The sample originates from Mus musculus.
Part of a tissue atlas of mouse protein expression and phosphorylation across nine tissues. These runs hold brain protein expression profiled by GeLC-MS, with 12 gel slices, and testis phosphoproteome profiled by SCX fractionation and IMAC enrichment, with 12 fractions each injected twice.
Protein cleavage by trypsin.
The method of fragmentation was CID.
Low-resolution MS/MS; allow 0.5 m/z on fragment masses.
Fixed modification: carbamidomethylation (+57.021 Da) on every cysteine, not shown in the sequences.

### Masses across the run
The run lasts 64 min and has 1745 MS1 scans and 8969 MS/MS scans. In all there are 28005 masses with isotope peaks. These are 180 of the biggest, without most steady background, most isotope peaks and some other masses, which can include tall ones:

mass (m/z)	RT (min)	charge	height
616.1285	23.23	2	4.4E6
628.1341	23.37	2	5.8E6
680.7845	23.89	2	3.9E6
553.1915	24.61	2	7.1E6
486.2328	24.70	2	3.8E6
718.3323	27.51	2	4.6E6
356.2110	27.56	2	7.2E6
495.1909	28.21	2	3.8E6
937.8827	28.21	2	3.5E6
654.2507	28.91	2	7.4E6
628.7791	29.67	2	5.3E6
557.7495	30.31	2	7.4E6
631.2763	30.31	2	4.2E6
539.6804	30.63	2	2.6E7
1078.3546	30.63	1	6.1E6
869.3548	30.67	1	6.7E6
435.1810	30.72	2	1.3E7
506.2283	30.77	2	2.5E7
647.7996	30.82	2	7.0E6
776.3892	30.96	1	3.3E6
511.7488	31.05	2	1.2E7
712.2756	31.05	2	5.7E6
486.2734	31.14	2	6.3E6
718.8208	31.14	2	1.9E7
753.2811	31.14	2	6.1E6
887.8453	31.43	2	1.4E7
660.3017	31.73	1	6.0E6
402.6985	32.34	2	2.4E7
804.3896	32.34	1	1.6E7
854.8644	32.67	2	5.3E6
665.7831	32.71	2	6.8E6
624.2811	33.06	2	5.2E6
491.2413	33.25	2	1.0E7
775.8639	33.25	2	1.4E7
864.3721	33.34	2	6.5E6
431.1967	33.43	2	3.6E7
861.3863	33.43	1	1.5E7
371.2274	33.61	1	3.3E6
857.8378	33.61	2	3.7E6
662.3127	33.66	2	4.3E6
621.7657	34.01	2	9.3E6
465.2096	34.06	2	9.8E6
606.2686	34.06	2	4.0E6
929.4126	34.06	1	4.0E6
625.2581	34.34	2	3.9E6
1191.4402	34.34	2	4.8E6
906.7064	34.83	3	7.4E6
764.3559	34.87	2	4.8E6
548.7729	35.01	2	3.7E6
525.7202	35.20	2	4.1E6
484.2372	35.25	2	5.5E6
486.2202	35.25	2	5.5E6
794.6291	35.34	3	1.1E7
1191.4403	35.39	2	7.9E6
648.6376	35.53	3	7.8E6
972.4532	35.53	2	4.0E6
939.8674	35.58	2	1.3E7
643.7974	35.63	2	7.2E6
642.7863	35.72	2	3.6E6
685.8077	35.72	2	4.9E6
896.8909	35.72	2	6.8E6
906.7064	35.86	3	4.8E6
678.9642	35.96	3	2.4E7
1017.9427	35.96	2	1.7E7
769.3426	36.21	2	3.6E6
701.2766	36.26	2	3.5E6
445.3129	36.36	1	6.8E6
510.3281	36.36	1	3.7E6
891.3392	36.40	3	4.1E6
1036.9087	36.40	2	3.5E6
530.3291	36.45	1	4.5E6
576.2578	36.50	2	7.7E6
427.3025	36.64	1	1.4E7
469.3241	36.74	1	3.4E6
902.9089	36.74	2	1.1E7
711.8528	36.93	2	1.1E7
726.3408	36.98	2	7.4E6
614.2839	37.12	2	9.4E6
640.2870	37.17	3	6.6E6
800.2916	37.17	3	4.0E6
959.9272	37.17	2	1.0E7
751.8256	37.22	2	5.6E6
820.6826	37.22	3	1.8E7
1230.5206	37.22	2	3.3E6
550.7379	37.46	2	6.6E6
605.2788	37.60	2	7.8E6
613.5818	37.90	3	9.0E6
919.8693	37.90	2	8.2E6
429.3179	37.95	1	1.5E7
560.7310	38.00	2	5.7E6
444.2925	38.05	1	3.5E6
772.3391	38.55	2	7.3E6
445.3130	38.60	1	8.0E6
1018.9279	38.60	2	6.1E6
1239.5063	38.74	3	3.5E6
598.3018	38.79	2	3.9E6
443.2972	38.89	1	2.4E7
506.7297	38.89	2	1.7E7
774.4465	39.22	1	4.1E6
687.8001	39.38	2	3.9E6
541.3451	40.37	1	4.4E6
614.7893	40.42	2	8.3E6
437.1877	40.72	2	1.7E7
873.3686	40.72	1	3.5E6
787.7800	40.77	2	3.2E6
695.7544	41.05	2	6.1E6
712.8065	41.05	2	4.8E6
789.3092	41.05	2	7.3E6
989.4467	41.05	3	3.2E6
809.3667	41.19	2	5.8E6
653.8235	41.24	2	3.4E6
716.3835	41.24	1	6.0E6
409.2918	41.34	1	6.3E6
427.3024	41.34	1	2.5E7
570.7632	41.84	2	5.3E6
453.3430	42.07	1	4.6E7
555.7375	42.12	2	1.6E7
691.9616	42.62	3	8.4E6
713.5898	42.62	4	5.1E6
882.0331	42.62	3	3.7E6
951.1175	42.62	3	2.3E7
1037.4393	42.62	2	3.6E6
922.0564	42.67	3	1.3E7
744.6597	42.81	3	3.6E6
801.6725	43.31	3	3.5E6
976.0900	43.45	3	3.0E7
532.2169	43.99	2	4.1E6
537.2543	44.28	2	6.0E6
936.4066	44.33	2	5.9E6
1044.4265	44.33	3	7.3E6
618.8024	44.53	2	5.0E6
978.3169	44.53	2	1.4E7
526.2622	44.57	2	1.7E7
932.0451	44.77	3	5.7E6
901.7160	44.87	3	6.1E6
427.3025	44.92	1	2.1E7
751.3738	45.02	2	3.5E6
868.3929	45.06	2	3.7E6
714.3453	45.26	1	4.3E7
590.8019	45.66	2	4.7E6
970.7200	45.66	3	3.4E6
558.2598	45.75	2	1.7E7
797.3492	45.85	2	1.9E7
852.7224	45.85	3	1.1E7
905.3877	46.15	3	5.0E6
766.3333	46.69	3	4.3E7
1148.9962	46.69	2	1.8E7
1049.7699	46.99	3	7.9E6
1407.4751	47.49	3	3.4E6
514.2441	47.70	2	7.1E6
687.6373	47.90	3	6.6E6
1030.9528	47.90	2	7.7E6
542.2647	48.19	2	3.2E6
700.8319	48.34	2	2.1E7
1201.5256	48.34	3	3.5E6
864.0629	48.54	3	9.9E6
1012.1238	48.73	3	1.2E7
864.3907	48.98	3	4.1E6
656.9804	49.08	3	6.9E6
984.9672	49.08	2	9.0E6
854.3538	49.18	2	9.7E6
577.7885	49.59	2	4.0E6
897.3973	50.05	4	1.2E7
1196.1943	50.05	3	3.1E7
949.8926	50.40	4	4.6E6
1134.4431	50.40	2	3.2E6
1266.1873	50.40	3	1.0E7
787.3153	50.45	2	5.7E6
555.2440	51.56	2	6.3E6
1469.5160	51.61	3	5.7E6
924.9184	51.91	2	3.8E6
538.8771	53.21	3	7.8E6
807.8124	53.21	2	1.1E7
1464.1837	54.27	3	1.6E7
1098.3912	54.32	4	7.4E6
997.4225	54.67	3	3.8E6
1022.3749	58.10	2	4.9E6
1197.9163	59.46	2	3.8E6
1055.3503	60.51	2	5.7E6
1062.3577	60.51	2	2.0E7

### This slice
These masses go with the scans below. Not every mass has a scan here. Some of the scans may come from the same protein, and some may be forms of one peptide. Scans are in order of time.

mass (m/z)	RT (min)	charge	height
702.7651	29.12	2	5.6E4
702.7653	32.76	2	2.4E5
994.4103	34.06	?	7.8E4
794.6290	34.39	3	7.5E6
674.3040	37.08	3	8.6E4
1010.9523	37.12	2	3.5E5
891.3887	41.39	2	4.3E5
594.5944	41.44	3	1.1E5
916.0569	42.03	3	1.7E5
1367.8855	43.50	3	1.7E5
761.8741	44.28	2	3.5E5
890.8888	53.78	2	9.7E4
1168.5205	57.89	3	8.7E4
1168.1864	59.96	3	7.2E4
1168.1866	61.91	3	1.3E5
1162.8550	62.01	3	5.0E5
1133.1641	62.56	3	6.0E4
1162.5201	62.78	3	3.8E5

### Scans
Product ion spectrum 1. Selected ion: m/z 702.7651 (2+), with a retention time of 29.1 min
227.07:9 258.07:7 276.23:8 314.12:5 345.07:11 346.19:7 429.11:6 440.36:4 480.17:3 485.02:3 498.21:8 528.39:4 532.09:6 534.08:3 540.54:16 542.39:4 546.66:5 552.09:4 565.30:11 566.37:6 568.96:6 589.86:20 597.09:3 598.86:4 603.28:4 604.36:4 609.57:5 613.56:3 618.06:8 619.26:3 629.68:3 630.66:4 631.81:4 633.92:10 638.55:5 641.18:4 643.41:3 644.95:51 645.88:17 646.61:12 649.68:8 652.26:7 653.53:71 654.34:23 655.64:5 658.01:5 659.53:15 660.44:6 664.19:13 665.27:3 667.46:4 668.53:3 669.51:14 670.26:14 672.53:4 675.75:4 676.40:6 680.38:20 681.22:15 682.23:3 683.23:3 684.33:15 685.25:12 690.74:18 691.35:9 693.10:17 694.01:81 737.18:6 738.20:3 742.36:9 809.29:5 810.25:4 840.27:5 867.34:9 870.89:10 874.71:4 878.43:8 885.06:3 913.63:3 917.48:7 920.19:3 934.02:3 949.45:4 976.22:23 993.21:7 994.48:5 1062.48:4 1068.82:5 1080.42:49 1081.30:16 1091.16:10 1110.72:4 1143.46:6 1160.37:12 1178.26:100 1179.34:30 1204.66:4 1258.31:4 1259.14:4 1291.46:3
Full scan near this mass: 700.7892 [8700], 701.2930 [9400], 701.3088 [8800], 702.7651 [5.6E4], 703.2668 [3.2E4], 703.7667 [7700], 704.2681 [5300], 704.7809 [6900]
Fragment assignments: 1178.26 y9; 694.01 precursor-H2O²⁺; 653.53 precursor-H3PO4²⁺; 1080.42 y9-H3PO4; 1179.34 y9+i; 976.22 y7; 589.86 y9²⁺; 680.38 y5; 1081.30 y9-H3PO4+i; 646.61 y10²⁺; 1160.37 b10-H3PO4 or y9-H2O; 565.30 y4; 1091.16 y8; 227.07 b2; 742.36 b7-H3PO4; 498.21 b5-H3PO4; 878.43 y7-H3PO4; 276.23 y2; 258.07 y2-H2O; 993.21 y8-H3PO4; 429.11 b4; 809.29 y6; 840.27 b7; 314.12 b3; 1258.31 b10; 1259.14 b10+i; 810.25 y6+i; 1291.46 y10
Top candidate: ILSDS(ph)EDCEEK
Match probability: 99%
Source protein: Bromodomain and WD repeat-containing protein 1 (Brwd1, Q921C3)

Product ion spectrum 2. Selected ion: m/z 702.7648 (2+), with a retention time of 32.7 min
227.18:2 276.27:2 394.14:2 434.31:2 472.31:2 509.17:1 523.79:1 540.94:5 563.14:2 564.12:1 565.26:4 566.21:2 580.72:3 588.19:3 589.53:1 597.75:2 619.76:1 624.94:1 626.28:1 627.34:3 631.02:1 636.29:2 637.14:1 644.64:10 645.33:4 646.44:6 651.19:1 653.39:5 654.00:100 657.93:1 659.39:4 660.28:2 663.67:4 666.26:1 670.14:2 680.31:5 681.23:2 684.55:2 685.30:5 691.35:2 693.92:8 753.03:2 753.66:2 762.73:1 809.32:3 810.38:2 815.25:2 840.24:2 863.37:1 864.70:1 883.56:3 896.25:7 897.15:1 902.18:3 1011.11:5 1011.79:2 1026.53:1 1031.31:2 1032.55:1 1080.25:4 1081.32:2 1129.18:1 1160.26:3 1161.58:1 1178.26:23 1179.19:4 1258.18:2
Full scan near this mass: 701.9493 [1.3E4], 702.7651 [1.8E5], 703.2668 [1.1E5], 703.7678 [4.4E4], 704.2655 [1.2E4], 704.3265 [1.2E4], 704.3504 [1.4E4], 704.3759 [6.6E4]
Same precursor as scan 1, but 4 min later. A modification may sit on another residue here, which would move the fragments between the two sites. The peaks in common include that scan's b7, y2, y4, y5, y6, y9 and y10²⁺.
Fragment assignments: 654.00 precursor-H3PO4²⁺; 1178.26 y9; 693.92 precursor-H2O²⁺; 896.25 y7; 646.44 y10²⁺; 540.94 y9-H3PO4²⁺; 680.31 y5; 1080.25 y9-H3PO4; 565.26 y4; 1179.19 y9+i; 627.34 b6-H3PO4; 809.32 y6; 902.18 b8-H3PO4; 840.24 b7; 276.27 y2; 1081.32 y9-H3PO4+i; 1031.31 b9-H3PO4; 566.21 y4+i; 810.38 y6+i; 681.23 y5+i; 897.15 y7+i
Top candidate: ILS(ph)DSEDCEEK
Match probability: 99%
Source protein: Bromodomain and WD repeat-containing protein 1 (Brwd1, Q921C3)

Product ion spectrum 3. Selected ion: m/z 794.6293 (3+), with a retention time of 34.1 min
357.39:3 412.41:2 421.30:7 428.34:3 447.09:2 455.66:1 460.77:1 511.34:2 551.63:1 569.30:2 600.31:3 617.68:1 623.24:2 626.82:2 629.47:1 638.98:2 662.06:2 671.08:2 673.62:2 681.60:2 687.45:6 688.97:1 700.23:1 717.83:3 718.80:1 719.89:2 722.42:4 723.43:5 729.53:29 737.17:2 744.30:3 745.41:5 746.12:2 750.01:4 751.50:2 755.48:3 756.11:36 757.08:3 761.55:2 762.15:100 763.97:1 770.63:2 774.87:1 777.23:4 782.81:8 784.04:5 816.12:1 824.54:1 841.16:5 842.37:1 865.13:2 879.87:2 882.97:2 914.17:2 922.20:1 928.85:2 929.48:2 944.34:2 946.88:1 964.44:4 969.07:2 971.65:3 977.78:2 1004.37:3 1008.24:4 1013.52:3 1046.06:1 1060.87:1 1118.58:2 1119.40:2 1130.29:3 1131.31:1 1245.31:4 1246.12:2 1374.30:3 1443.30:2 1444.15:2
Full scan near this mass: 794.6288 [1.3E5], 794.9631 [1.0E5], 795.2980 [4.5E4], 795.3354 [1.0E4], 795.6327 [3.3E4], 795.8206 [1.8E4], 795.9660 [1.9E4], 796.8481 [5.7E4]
Fragment assignments: 762.15 precursor-H3PO4³⁺; 421.30 y9²⁺; 964.44 b19-H3PO4²⁺; 1008.24 y10; 722.42 b13-H3PO4²⁺; 1245.31 b11; 600.31 y6; 428.34 y4; 1130.29 b10; 744.30 y8; 971.65 y18²⁺; 1374.30 b12; 1004.37 b19-H2O²⁺; 770.63 b14-H3PO4²⁺; 623.24 b11²⁺; 719.89 y14²⁺; 638.98 b12-H3PO4²⁺; 1118.58 b21²⁺; 1443.30 b13-H3PO4; 1246.12 b11+i; 1444.15 b13-H3PO4+i; 1131.31 b10+i
Top candidate: SGS(ph)EDEMKDADES(ph)PGSGDAPLK
Match probability: 70%
Alternative assignments: S(ph)GSEDEMKDADES(ph)PGSGDAPLK (25%)
Source protein: Calmegin (Clgn, P52194)

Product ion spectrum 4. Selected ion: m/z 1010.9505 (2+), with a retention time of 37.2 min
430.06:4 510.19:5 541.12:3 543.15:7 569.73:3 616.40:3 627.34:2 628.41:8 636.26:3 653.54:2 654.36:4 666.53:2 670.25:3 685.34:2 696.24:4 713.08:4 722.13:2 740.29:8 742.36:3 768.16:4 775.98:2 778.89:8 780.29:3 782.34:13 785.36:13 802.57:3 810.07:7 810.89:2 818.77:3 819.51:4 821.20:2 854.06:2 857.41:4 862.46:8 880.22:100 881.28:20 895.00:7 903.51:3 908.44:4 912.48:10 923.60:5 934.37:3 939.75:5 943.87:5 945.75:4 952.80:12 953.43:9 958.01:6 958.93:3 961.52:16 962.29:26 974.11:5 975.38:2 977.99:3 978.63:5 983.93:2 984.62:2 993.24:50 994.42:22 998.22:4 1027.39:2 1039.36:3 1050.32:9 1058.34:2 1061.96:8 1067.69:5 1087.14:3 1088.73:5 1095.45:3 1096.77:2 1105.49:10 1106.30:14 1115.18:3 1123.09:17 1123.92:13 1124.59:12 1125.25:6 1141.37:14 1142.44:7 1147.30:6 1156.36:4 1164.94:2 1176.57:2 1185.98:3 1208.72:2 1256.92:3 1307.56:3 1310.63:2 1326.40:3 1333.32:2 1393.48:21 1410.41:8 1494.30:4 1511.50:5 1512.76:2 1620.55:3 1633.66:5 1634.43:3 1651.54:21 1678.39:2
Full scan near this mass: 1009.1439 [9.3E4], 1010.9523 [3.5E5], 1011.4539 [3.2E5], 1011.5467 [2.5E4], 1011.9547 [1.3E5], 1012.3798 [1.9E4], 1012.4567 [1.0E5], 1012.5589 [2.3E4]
Fragment assignments: 880.22 y8; 993.24 y9; 962.29 precursor-H3PO4²⁺; 994.42 y9+i; 1651.54 b18-H3PO4; 1393.48 y14; 881.28 y8+i; 1141.37 b12; 782.34 y8-H3PO4; 953.43 b10-H2O; 1050.32 y10; 1142.44 b12+i; 1511.50 b16; 510.19 y4; 696.24 y6; 857.41 b9; 768.16 b8-H2O; 818.77 y16²⁺; 1307.56 b14-H2O; 541.12 y5-H3PO4; 975.38 y9-H2O
Top candidate: LGVDQDGTANGLPSGEGT(ph)PR
Match probability: 90%
Alternative assignments: LGVDQDGTANGLPS(ph)GEGTPR (5%)
Source protein: Bromodomain and WD repeat-containing protein 1 (Brwd1, Q921C3)

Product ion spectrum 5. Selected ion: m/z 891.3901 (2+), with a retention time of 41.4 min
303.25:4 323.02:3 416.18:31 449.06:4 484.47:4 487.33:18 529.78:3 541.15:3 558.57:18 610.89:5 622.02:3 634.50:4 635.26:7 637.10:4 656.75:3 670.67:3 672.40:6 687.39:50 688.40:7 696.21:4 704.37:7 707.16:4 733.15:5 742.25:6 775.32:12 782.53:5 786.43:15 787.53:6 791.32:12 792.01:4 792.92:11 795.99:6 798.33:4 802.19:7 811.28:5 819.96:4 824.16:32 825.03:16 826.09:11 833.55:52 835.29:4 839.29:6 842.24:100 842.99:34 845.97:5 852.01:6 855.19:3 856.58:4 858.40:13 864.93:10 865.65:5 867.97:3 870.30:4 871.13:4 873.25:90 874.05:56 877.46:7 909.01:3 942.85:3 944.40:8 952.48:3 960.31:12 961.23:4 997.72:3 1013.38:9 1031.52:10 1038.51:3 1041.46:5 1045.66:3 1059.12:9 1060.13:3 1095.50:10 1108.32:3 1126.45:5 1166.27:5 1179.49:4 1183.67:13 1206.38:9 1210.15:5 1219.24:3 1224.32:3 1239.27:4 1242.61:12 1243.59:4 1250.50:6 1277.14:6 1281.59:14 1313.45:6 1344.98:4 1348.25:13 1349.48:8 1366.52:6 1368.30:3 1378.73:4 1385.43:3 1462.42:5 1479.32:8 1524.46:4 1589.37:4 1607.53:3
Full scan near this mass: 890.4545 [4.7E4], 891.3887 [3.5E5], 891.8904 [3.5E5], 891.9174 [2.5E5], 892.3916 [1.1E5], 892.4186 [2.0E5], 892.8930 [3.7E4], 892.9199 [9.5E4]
Fragment assignments: 842.24 precursor-H3PO4²⁺; 687.39 y6; 416.18 y3; 487.33 y4; 786.43 y7; 1242.61 y12; 791.32 y15²⁺; 1095.50 b11; 1031.52 y10; 1206.38 b12-H2O; 944.40 y9; 688.40 y6+i; 787.53 y7+i; 1366.52 b14; 811.28 b9-H3PO4; 1126.45 b12-H3PO4; 733.15 b7-H2O; 637.10 b6; 1243.59 y12+i; 303.25 y2
Top candidate: EAGDS(ph)PNSASVEAALQR
Match probability: 99%
Source protein: Integrator complex assembly factor BRAT1 (Brat1, Q8C3R1)

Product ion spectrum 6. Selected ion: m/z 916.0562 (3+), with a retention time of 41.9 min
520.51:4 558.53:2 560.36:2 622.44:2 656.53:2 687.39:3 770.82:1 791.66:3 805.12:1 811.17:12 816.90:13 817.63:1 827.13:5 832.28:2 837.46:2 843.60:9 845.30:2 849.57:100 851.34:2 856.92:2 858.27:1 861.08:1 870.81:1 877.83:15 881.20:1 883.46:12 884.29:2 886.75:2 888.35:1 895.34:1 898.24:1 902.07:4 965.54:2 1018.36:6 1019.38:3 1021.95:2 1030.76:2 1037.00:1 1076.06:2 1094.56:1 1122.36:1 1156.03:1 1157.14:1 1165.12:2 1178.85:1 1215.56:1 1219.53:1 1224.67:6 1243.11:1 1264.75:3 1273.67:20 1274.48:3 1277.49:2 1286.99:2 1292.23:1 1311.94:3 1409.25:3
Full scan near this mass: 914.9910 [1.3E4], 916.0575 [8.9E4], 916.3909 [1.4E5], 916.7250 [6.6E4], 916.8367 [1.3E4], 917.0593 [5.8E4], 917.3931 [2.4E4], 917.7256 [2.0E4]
Fragment assignments: 849.57 y23³⁺ or b15-H2O²⁺; 1273.67 y23²⁺; 816.90 y23-H3PO4³⁺ or y22³⁺; 883.46 precursor-H3PO4³⁺; 811.17 y22-H2O³⁺; 843.60 y23-H2O³⁺; 1018.36 y19²⁺; 827.13 y16²⁺; 902.07 b16²⁺; 1264.75 y23-H2O²⁺; 687.39 y6; 791.66 y15²⁺; 1030.76 b19²⁺
Top candidate: TVPCSS(ph)PREAGDS(ph)PNSASVEAALQR
Match probability: 60%
Alternative assignments: TVPCS(ph)SPREAGDS(ph)PNSASVEAALQR (20%); TVPCSS(ph)PREAGDSPNS(ph)ASVEAALQR (5%)
Source protein: Integrator complex assembly factor BRAT1 (Brat1, Q8C3R1)

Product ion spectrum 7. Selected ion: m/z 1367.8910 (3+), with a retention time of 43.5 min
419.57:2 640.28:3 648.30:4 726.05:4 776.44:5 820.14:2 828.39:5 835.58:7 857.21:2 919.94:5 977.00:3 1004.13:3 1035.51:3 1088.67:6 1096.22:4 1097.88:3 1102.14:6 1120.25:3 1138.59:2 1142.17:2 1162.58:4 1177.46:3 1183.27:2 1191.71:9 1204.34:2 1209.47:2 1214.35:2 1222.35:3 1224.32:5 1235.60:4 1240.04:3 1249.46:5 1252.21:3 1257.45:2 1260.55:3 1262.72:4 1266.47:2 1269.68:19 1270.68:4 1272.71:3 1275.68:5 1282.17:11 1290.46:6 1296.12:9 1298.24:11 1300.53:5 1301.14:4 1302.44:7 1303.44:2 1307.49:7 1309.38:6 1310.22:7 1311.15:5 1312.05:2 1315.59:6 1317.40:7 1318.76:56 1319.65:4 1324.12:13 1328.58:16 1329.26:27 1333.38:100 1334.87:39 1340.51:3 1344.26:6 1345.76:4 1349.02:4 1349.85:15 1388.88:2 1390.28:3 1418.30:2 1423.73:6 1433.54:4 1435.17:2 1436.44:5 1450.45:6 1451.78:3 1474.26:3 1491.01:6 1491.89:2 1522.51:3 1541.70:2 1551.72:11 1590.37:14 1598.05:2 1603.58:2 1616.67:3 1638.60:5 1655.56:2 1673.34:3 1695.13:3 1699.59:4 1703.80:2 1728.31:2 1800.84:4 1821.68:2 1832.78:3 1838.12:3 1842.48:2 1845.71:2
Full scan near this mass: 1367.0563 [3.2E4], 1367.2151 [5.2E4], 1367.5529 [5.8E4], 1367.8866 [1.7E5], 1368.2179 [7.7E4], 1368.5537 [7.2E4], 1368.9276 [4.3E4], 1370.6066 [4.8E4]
Fragment assignments: 1333.38 y26²⁺; 1334.87 precursor-H3PO4³⁺; 1590.37 y31²⁺; 1551.72 y15; 1282.17 y37³⁺; 1296.12 y12; 1191.71 y23²⁺; 1102.14 b10-H2O; 1491.01 y29²⁺; 1224.32 b12-H3PO4; 1638.60 y16; 1096.22 y10; 1541.70 y30²⁺; 1821.68 y18-NH3; 1435.17 b13
Top candidate: CPGS(ph)EGSS(ph)PTDSIPGEGSREDQ(deam)ASTPGLSQASSGSCFPR with an M+1 precursor
Match probability: 30%
Alternative assignments: CPGSEGS(ph)S(ph)PTDSIPGEGSREDQASTPGLSQASSGSCFPR with an M+2 precursor (25%); CPGS(ph)EGSS(ph)PTDSIPGEGSREDQASTPGLSQASSGSCFPR with an M+2 precursor (20%)
Source protein: SURP and G-patch domain-containing protein 2 (Sugp2, Q8CH09), if the peptide is right

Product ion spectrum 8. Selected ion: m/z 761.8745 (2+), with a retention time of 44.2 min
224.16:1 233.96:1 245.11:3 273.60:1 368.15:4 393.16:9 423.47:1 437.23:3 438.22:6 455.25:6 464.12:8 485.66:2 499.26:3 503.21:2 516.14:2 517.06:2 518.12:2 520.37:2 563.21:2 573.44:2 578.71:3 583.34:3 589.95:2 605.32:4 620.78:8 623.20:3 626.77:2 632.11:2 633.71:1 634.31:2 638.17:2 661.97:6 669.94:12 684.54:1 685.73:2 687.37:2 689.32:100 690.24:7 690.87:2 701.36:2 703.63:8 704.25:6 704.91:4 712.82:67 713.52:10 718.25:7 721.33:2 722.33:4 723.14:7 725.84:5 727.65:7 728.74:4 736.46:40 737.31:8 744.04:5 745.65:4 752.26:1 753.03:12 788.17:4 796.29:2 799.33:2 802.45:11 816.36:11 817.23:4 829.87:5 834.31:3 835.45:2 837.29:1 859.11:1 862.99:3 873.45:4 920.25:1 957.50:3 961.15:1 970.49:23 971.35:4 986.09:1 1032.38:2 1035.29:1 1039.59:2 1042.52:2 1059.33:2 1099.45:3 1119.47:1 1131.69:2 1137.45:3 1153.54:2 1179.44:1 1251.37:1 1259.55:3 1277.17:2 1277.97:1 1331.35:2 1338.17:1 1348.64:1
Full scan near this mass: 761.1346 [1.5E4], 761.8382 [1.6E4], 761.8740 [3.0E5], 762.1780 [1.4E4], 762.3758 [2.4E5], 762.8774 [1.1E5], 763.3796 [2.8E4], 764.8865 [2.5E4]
Fragment assignments: 689.32 y6; 712.82 precursor-H3PO4²⁺; 736.46 b8-H3PO4; 970.49 y9; 753.03 precursor-H2O²⁺; 669.94 y12²⁺; 816.36 b8-H2O; 802.45 y7; 393.16 y3; 620.78 y12-H3PO4²⁺; 737.31 b8-H3PO4+i; 464.12 y4; 690.24 y6+i; 704.25 b7-NH3; 455.25 b5-H3PO4; 873.45 y8; 368.15 b4-H2O; 971.35 y9+i; 1137.45 y10; 834.31 b8; 623.20 b7-H3PO4; 437.23 y8²⁺; 1259.55 b12-H2O; 1059.33 b10; 1153.54 y11-H3PO4; 1039.59 y10-H3PO4; 1032.38 b11-H3PO4; 835.45 b8+i
Top candidate: LASNS(ph)PALPQAFAR
Match probability: 99%
Source protein: 26S proteasome non-ATPase regulatory subunit 9 (Psmd9, Q3THC1)

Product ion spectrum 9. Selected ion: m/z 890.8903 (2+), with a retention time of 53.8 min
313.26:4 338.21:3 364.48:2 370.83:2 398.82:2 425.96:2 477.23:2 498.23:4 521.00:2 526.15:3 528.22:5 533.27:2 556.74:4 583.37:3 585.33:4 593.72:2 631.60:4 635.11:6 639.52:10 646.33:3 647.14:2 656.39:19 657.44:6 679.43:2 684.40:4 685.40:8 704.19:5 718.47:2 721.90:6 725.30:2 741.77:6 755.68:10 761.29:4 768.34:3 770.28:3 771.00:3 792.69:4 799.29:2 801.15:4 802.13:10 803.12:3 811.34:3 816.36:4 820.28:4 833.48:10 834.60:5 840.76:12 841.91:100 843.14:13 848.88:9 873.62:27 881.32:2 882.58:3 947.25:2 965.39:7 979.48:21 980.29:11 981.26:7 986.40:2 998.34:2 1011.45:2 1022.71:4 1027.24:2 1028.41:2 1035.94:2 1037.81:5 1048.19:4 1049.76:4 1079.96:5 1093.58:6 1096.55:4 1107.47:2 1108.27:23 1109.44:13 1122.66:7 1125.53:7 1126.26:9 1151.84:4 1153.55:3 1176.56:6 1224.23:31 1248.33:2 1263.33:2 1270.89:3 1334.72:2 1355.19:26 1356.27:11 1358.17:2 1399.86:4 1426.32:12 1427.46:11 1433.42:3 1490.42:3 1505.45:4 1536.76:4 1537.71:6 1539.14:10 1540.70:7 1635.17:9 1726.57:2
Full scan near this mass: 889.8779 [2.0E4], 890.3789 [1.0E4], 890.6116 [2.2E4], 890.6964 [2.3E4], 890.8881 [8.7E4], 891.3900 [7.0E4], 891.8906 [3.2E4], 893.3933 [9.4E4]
Fragment assignments: 841.91 precursor-H3PO4²⁺; 1224.23 y9; 1355.19 y10; 1108.27 y8-NH3; 979.48 b8; 656.39 b6; 1109.44 y8-NH3+i; 1426.32 y11; 1356.27 y10+i; 980.29 b8+i; 1427.46 y11+i; 802.13 y6; 1126.26 y9-H3PO4; 635.11 y5; 657.44 b6+i; 704.19 y6-H3PO4; 816.36 b7; 1505.45 b12; 1048.19 b9-H3PO4; 338.21 b3-NH3; 803.12 y6+i; 770.28 y12²⁺; 521.00 y4-NH3; 1027.24 y8-H3PO4; 947.25 y7-H2O; 799.29 b7-NH3
Top candidate: IQLAMVCYS(ph)PDFEK
Match probability: 99%
Source protein: Glutathione S-transferase Mu 2 (Gstm2, P15626)

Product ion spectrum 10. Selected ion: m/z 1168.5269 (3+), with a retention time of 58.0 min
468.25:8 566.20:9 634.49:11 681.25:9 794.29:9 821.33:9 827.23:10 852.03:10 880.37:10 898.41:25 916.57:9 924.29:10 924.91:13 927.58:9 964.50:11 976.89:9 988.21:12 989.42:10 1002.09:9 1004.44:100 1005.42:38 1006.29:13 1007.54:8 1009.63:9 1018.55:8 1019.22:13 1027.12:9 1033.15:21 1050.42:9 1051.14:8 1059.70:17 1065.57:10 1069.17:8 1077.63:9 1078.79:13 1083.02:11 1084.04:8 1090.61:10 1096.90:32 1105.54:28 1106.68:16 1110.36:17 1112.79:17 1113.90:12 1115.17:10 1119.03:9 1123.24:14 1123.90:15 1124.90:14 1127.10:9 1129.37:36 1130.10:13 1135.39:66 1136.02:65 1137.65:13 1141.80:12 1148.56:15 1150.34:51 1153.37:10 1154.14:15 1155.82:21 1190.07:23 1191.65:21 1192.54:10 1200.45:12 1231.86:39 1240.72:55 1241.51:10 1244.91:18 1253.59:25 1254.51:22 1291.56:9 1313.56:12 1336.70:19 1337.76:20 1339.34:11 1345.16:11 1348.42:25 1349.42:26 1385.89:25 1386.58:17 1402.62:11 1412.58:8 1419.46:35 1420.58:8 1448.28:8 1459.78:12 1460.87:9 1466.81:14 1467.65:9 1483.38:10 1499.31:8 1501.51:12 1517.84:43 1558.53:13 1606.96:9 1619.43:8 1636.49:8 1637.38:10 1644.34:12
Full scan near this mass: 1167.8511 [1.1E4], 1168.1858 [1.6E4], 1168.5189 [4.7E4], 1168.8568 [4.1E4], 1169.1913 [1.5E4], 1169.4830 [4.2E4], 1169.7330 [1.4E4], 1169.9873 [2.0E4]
Fragment assignments: 1004.44 y8; 1135.39 precursor-H3PO4³⁺; 1240.72 b23-H2O²⁺; 1150.34 b22-H3PO4²⁺; 1517.84 y27²⁺; 1005.42 y8+i; 1419.46 y13; 1096.90 y29³⁺ or b20-H2O²⁺; 1105.54 y9; 1349.42 y12+i; 1348.42 y12; 1385.89 y25²⁺; 898.41 b8-H3PO4; 1253.59 y23²⁺; 1106.68 y9+i; 1644.34 y29²⁺; 1083.02 y20²⁺; 1291.56 y11; 1077.63 b19²⁺; 681.25 y5; 794.29 y6; 1606.96 b29²⁺; 566.20 y4; 1420.58 y13+i; 1018.55 y19²⁺; 468.25 b4; 1636.49 b14-H2O
Top candidate: LTPRPS(ph)PS(ph)PMIESTPMSIAGDATPLLDEM(ox)DR with an M+2 precursor
Match probability: 70%
Alternative assignments: LTPRPS(ph)PSPMIEST(ph)PMSIAGDATPLLDEM(ox)DR with an M+2 precursor (5%); LT(ph)PRPSPS(ph)PMIESTPMSIAGDATPLLDEM(ox)DR with an M+2 precursor (5%)
Source protein: Transcription elongation factor SPT6 (Supt6h, Q62383), if the peptide is right

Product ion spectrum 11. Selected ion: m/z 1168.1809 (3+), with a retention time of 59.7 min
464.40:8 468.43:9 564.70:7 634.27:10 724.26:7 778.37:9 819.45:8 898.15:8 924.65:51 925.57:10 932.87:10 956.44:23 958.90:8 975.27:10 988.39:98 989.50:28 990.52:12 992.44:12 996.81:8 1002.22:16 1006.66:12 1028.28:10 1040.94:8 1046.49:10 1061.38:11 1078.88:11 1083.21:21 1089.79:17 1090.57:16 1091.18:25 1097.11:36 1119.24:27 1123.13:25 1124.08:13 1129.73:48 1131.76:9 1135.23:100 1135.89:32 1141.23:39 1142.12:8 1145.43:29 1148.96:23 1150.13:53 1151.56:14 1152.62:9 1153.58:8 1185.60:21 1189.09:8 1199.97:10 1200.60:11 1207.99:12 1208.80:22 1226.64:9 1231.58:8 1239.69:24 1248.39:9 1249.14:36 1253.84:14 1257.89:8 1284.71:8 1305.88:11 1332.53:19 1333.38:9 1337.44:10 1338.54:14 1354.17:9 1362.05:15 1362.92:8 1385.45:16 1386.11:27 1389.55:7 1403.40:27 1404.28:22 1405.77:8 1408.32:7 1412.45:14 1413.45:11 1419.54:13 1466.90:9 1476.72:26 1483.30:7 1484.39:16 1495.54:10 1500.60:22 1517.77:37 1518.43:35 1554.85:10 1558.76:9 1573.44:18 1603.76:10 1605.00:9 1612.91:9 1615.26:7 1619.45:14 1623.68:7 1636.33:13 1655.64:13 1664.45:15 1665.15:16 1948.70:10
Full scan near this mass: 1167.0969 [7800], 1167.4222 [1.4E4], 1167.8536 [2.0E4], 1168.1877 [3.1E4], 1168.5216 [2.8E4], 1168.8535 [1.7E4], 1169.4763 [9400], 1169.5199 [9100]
Fragment assignments: 1135.23 precursor-H3PO4³⁺; 988.39 y8; 924.65 y17²⁺; 1517.77 y27²⁺; 989.50 y8+i; 1476.72 b27²⁺; 1239.69 b11-H3PO4; 1208.80 b23-H3PO4²⁺; 1083.21 y20²⁺; 1332.53 y12; 1664.45 b30²⁺; 1253.84 y23²⁺; 1419.54 b26²⁺; 1603.76 y15; 634.27 b6-H3PO4; 1948.70 y18; 1337.44 b11 or y24²⁺; 975.27 y18²⁺; 778.37 y6; 468.43 b4; 1333.38 y12+i; 1257.89 b23²⁺; 1615.26 b30-H3PO4²⁺
Top candidate: LTPRPS(ph)PS(ph)PMIESTPM(ox)SIAGDATPLLDEMDR with an M+1 precursor
Match probability: 50%
Alternative assignments: LT(ph)PRPSPS(ph)PMIESTPM(ox)SIAGDATPLLDEMDR with an M+1 precursor (15%); LT(ph)PRPS(ph)PSPMIESTPM(ox)SIAGDATPLLDEMDR with an M+1 precursor (15%)
Source protein: Transcription elongation factor SPT6 (Supt6h, Q62383), if the peptide is right

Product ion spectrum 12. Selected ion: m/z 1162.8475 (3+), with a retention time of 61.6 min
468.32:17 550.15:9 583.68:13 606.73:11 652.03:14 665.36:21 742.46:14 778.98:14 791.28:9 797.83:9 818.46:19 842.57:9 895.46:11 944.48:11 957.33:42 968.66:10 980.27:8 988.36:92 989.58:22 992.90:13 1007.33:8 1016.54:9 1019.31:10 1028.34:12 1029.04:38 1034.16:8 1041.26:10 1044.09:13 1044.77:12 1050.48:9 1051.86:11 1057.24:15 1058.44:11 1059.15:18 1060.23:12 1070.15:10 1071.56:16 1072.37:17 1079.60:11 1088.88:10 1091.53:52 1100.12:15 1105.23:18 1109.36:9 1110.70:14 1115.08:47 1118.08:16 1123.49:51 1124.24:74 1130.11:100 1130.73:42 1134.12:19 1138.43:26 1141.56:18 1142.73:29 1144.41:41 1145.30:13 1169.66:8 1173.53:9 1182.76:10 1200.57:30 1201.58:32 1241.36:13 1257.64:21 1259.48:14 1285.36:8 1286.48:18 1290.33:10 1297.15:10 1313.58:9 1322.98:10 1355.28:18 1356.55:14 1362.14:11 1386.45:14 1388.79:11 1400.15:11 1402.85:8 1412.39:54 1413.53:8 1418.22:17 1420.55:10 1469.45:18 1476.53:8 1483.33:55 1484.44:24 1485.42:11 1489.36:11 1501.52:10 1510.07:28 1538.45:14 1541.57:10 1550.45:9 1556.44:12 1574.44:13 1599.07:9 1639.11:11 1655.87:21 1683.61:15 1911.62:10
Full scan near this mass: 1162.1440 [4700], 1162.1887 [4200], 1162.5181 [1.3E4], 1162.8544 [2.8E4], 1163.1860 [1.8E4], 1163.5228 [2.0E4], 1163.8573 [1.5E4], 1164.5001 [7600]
Fragment assignments: 1130.11 precursor-H3PO4³⁺; 988.36 y8; 1483.33 y13; 1412.39 y12; 1091.53 y29³⁺; 1123.49 b21²⁺; 1115.08 y20²⁺; 1144.41 b10; 1200.57 b23-H3PO4²⁺; 1510.07 y27²⁺; 1484.44 y13+i; 1257.64 b11 or y11-H3PO4; 818.46 b8-H3PO4; 468.32 b4; 1071.56 y9-H3PO4; 1683.61 y15; 1386.45 b12; 742.46 y13²⁺; 1145.30 b10+i; 1574.44 b14; 1362.14 b26-H3PO4²⁺; 1911.62 y17; 550.15 y4; 842.57 y15²⁺; 1599.07 b29²⁺; 1050.48 y19²⁺; 1285.36 y23²⁺; 1413.53 y12+i; 1007.33 y18²⁺; 1402.85 b26-NH3²⁺; 1169.66 y9
Top candidate: LTPRPSPS(ph)PMIESTPMSIAGDAT(ph)PLLDEMDR with an M+1 precursor
Match probability: 45%
Alternative assignments: LTPRPS(ph)PSPMIESTPMSIAGDAT(ph)PLLDEMDR with an M+1 precursor (40%); LT(ph)PRPSPSPMIESTPMSIAGDAT(ph)PLLDEMDR with an M+1 precursor (10%)
Source protein: Transcription elongation factor SPT6 (Supt6h, Q62383)

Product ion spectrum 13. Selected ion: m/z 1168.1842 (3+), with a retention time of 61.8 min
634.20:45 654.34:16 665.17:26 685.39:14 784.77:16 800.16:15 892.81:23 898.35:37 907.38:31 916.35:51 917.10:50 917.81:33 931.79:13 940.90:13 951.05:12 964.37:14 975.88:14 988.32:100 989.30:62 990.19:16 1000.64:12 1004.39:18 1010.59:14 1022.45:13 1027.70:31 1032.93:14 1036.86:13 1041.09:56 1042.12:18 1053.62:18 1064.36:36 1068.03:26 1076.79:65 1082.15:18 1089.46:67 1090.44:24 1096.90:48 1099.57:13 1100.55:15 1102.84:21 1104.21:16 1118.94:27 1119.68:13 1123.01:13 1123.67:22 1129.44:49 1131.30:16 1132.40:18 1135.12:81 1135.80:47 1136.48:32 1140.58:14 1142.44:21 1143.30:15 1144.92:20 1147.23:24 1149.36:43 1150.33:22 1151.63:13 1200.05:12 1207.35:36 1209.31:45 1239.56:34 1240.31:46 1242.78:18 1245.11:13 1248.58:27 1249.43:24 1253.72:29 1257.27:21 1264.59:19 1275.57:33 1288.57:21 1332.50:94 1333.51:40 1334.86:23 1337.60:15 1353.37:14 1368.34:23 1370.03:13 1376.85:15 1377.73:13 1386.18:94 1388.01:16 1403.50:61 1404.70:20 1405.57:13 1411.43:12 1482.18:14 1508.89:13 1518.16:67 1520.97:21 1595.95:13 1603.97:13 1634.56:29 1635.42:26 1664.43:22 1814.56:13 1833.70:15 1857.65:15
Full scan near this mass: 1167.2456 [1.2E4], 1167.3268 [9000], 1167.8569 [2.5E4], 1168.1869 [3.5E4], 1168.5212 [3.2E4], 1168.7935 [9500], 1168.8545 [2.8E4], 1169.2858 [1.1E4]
Fragment assignments: 988.32 y8; 1332.50 y12; 1135.12 precursor-H3PO4³⁺; 1089.46 y9; 989.30 y8+i; 1403.50 y13; 916.35 y17²⁺; 1240.31 b10; 634.20 b6-H3PO4; 1333.51 y12+i; 898.35 b8-H3PO4; 1207.35 b22²⁺; 1275.57 y11; 1253.72 y23²⁺; 1248.58 b23-H2O²⁺; 665.17 y5; 1090.44 y9+i; 1664.43 b30²⁺; 1142.44 y10-H2O or b10-H3PO4; 1010.59 y19²⁺; 1353.37 b11; 940.90 b16-H2O²⁺; 1370.03 b26-H3PO4²⁺
Top candidate: LTPRPS(ph)PS(ph)PM(ox)IESTPMSIAGDATPLLDEMDR with an M+1 precursor
Match probability: 40%
Alternative assignments: LT(ph)PRPSPS(ph)PM(ox)IESTPMSIAGDATPLLDEMDR with an M+1 precursor (25%); LT(ph)PRPS(ph)PSPM(ox)IESTPMSIAGDATPLLDEMDR with an M+1 precursor (20%); LTPRPS(ph)PS(ph)PMIESTPM(ox)SIAGDATPLLDEMDR with an M+1 precursor (5%)
Source protein: Transcription elongation factor SPT6 (Supt6h, Q62383)

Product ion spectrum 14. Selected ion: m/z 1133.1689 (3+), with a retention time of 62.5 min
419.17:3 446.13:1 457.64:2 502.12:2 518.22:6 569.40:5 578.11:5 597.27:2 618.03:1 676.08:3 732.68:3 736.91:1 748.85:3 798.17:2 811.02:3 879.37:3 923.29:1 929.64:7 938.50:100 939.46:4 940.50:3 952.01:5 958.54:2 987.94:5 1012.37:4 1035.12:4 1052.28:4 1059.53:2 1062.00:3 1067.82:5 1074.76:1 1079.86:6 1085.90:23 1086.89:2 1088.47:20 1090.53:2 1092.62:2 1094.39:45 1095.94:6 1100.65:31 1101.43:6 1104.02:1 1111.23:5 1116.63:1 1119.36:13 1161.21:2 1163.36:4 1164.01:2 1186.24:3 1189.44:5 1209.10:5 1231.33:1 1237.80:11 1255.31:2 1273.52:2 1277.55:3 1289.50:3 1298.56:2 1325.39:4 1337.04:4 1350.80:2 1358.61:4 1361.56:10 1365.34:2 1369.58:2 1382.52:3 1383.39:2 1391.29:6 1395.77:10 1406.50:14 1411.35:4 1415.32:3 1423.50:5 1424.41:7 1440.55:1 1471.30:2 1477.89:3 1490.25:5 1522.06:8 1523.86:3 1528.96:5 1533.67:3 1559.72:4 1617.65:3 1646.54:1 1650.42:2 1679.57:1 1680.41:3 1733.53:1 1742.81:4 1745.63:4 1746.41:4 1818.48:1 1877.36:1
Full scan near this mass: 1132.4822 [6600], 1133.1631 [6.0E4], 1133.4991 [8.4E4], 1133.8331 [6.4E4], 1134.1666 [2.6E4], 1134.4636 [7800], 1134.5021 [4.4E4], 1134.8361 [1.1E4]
Fragment assignments: 938.50 y16²⁺; 1094.39 b18-NH3²⁺; 1100.65 precursor-H3PO4³⁺; 1406.50 b12-NH3; 1119.36 b9-NH3; 1424.41 b13-H3PO4; 518.22 y5; 1423.50 b12; 987.94 y17²⁺; 1490.25 b25²⁺; 1337.04 y23²⁺; 1325.39 b12-H3PO4; 879.37 y8; 419.17 y4; 1350.80 y12; 923.29 b8-H3PO4
Top candidate: LEVTS(ph)DS(ph)EDASEVPEWLREGEYVVVGTNK
Match probability: 50%
Alternative assignments: LEVT(ph)SDS(ph)EDASEVPEWLREGEYVVVGTNK (15%); LEVTS(ph)DSEDAS(ph)EVPEWLREGEYVVVGTNK (15%); LEVT(ph)SDSEDAS(ph)EVPEWLREGEYVVVGTNK (5%)
Source protein: Kinesin family member 13B (Kif13b, A0A286YCV9)

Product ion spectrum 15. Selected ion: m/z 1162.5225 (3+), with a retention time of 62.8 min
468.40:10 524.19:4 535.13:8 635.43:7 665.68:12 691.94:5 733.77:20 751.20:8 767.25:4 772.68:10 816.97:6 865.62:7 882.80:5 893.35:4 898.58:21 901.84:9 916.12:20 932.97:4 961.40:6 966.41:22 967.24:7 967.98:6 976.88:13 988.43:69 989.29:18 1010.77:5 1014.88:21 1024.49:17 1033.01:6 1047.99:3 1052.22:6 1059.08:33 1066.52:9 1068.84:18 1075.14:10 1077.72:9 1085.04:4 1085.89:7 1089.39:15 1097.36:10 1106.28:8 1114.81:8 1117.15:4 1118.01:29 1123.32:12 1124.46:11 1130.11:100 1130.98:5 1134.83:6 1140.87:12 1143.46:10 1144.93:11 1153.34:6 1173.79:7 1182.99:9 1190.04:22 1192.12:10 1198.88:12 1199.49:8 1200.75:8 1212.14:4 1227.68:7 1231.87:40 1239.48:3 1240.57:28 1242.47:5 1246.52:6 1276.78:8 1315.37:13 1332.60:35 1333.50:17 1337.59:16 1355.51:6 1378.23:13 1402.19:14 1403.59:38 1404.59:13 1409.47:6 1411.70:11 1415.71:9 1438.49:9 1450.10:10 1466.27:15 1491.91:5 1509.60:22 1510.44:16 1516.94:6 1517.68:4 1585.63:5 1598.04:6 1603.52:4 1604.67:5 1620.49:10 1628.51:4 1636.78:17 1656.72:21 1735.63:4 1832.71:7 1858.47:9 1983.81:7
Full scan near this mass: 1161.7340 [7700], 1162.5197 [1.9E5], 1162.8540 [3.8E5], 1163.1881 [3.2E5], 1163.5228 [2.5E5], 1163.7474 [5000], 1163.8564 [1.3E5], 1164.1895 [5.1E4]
Fragment assignments: 1130.11 precursor-H3PO4³⁺; 988.43 y8; 1403.59 y13; 1332.60 y12; 1059.08 y28³⁺; 1240.57 b23-H2O²⁺; 1509.60 y27²⁺; 1190.04 b22-H2O²⁺; 1656.72 b30²⁺; 733.77 b12²⁺; 989.29 y8+i; 1333.50 y12+i; 1337.59 b11; 1089.39 y9; 1402.19 b26-H2O²⁺; 976.88 b17-NH3²⁺ or b17-H2O²⁺; 1404.59 y13+i; 1198.88 b22²⁺; 1075.14 y20²⁺; 468.40 b4; 1143.46 y10-NH3; 1077.72 b19²⁺; 1114.81 b21-H3PO4²⁺; 1200.75 b23-H3PO4²⁺; 1033.01 b18-H2O²⁺; 932.97 b16-H2O²⁺; 893.35 b16-H3PO4²⁺; 1239.48 b11-H3PO4
Top candidate: LTPRPS(ph)PS(ph)PMIESTPMSIAGDATPLLDEMDR
Match probability: 75%
Alternative assignments: LT(ph)PRPSPS(ph)PMIESTPMSIAGDATPLLDEMDR (10%); LT(ph)PRPS(ph)PSPMIESTPMSIAGDATPLLDEMDR (10%)
Source protein: Transcription elongation factor SPT6 (Supt6h, Q62383)

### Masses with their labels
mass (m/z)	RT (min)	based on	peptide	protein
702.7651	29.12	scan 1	ILSDS(ph)EDCEEK	Brwd1
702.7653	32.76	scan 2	ILS(ph)DSEDCEEK	Brwd1
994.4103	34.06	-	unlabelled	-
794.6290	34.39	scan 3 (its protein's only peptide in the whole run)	SGS(ph)EDEMKDADES(ph)PGSGDAPLK (site uncertain)	Clgn (rests on one peptide)
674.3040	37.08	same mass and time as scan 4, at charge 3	LGVDQDGTANGLPSGEGT(ph)PR (site uncertain)	Brwd1
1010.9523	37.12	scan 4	LGVDQDGTANGLPSGEGT(ph)PR (site uncertain)	Brwd1
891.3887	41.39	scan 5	EAGDS(ph)PNSASVEAALQR	Brat1
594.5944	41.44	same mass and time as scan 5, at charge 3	EAGDS(ph)PNSASVEAALQR	Brat1
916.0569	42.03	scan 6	TVPCSS(ph)PREAGDS(ph)PNSASVEAALQR (site uncertain)	Brat1
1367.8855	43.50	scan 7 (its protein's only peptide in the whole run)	CPGS(ph)EGSS(ph)PTDSIPGEGSREDQ(deam)ASTPGLSQASSGSCFPR with an M+1 precursor (only a guess)	Sugp2, if the peptide is right (rests on one peptide)
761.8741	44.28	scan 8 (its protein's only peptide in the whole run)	LASNS(ph)PALPQAFAR	Psmd9 (rests on one peptide)
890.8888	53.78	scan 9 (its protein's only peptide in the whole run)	IQLAMVCYS(ph)PDFEK	Gstm2 (rests on one peptide)
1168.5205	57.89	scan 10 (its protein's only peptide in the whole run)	LTPRPS(ph)PS(ph)PMIESTPMSIAGDATPLLDEM(ox)DR with an M+2 precursor (uncertain)	Supt6h, if the peptide is right (rests on one peptide)
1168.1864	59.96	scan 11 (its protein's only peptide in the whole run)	LTPRPS(ph)PS(ph)PMIESTPM(ox)SIAGDATPLLDEMDR with an M+1 precursor (uncertain)	Supt6h, if the peptide is right (rests on one peptide)
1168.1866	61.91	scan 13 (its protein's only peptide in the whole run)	LTPRPS(ph)PS(ph)PM(ox)IESTPMSIAGDATPLLDEMDR with an M+1 precursor (site uncertain)	Supt6h (rests on one peptide)
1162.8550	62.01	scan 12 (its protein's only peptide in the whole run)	LTPRPSPS(ph)PMIESTPMSIAGDAT(ph)PLLDEMDR with an M+1 precursor (site uncertain)	Supt6h (rests on one peptide)
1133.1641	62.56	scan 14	LEVTS(ph)DS(ph)EDASEVPEWLREGEYVVVGTNK (site uncertain)	Kif13b
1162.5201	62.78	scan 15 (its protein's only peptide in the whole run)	LTPRPS(ph)PS(ph)PMIESTPMSIAGDATPLLDEMDR (site uncertain)	Supt6h (rests on one peptide)

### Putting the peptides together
- Scans 1, 2 and 4: 2 peptides of Bromodomain and WD repeat-containing protein 1 (Brwd1, Q921C3). These scans cover residues 670-689 and 1808-1818 of its 2304 residues.
- Scans 5 and 6: 2 peptides of Integrator complex assembly factor BRAT1 (Brat1, Q8C3R1). These scans cover residues 731-755 of its 822 residues.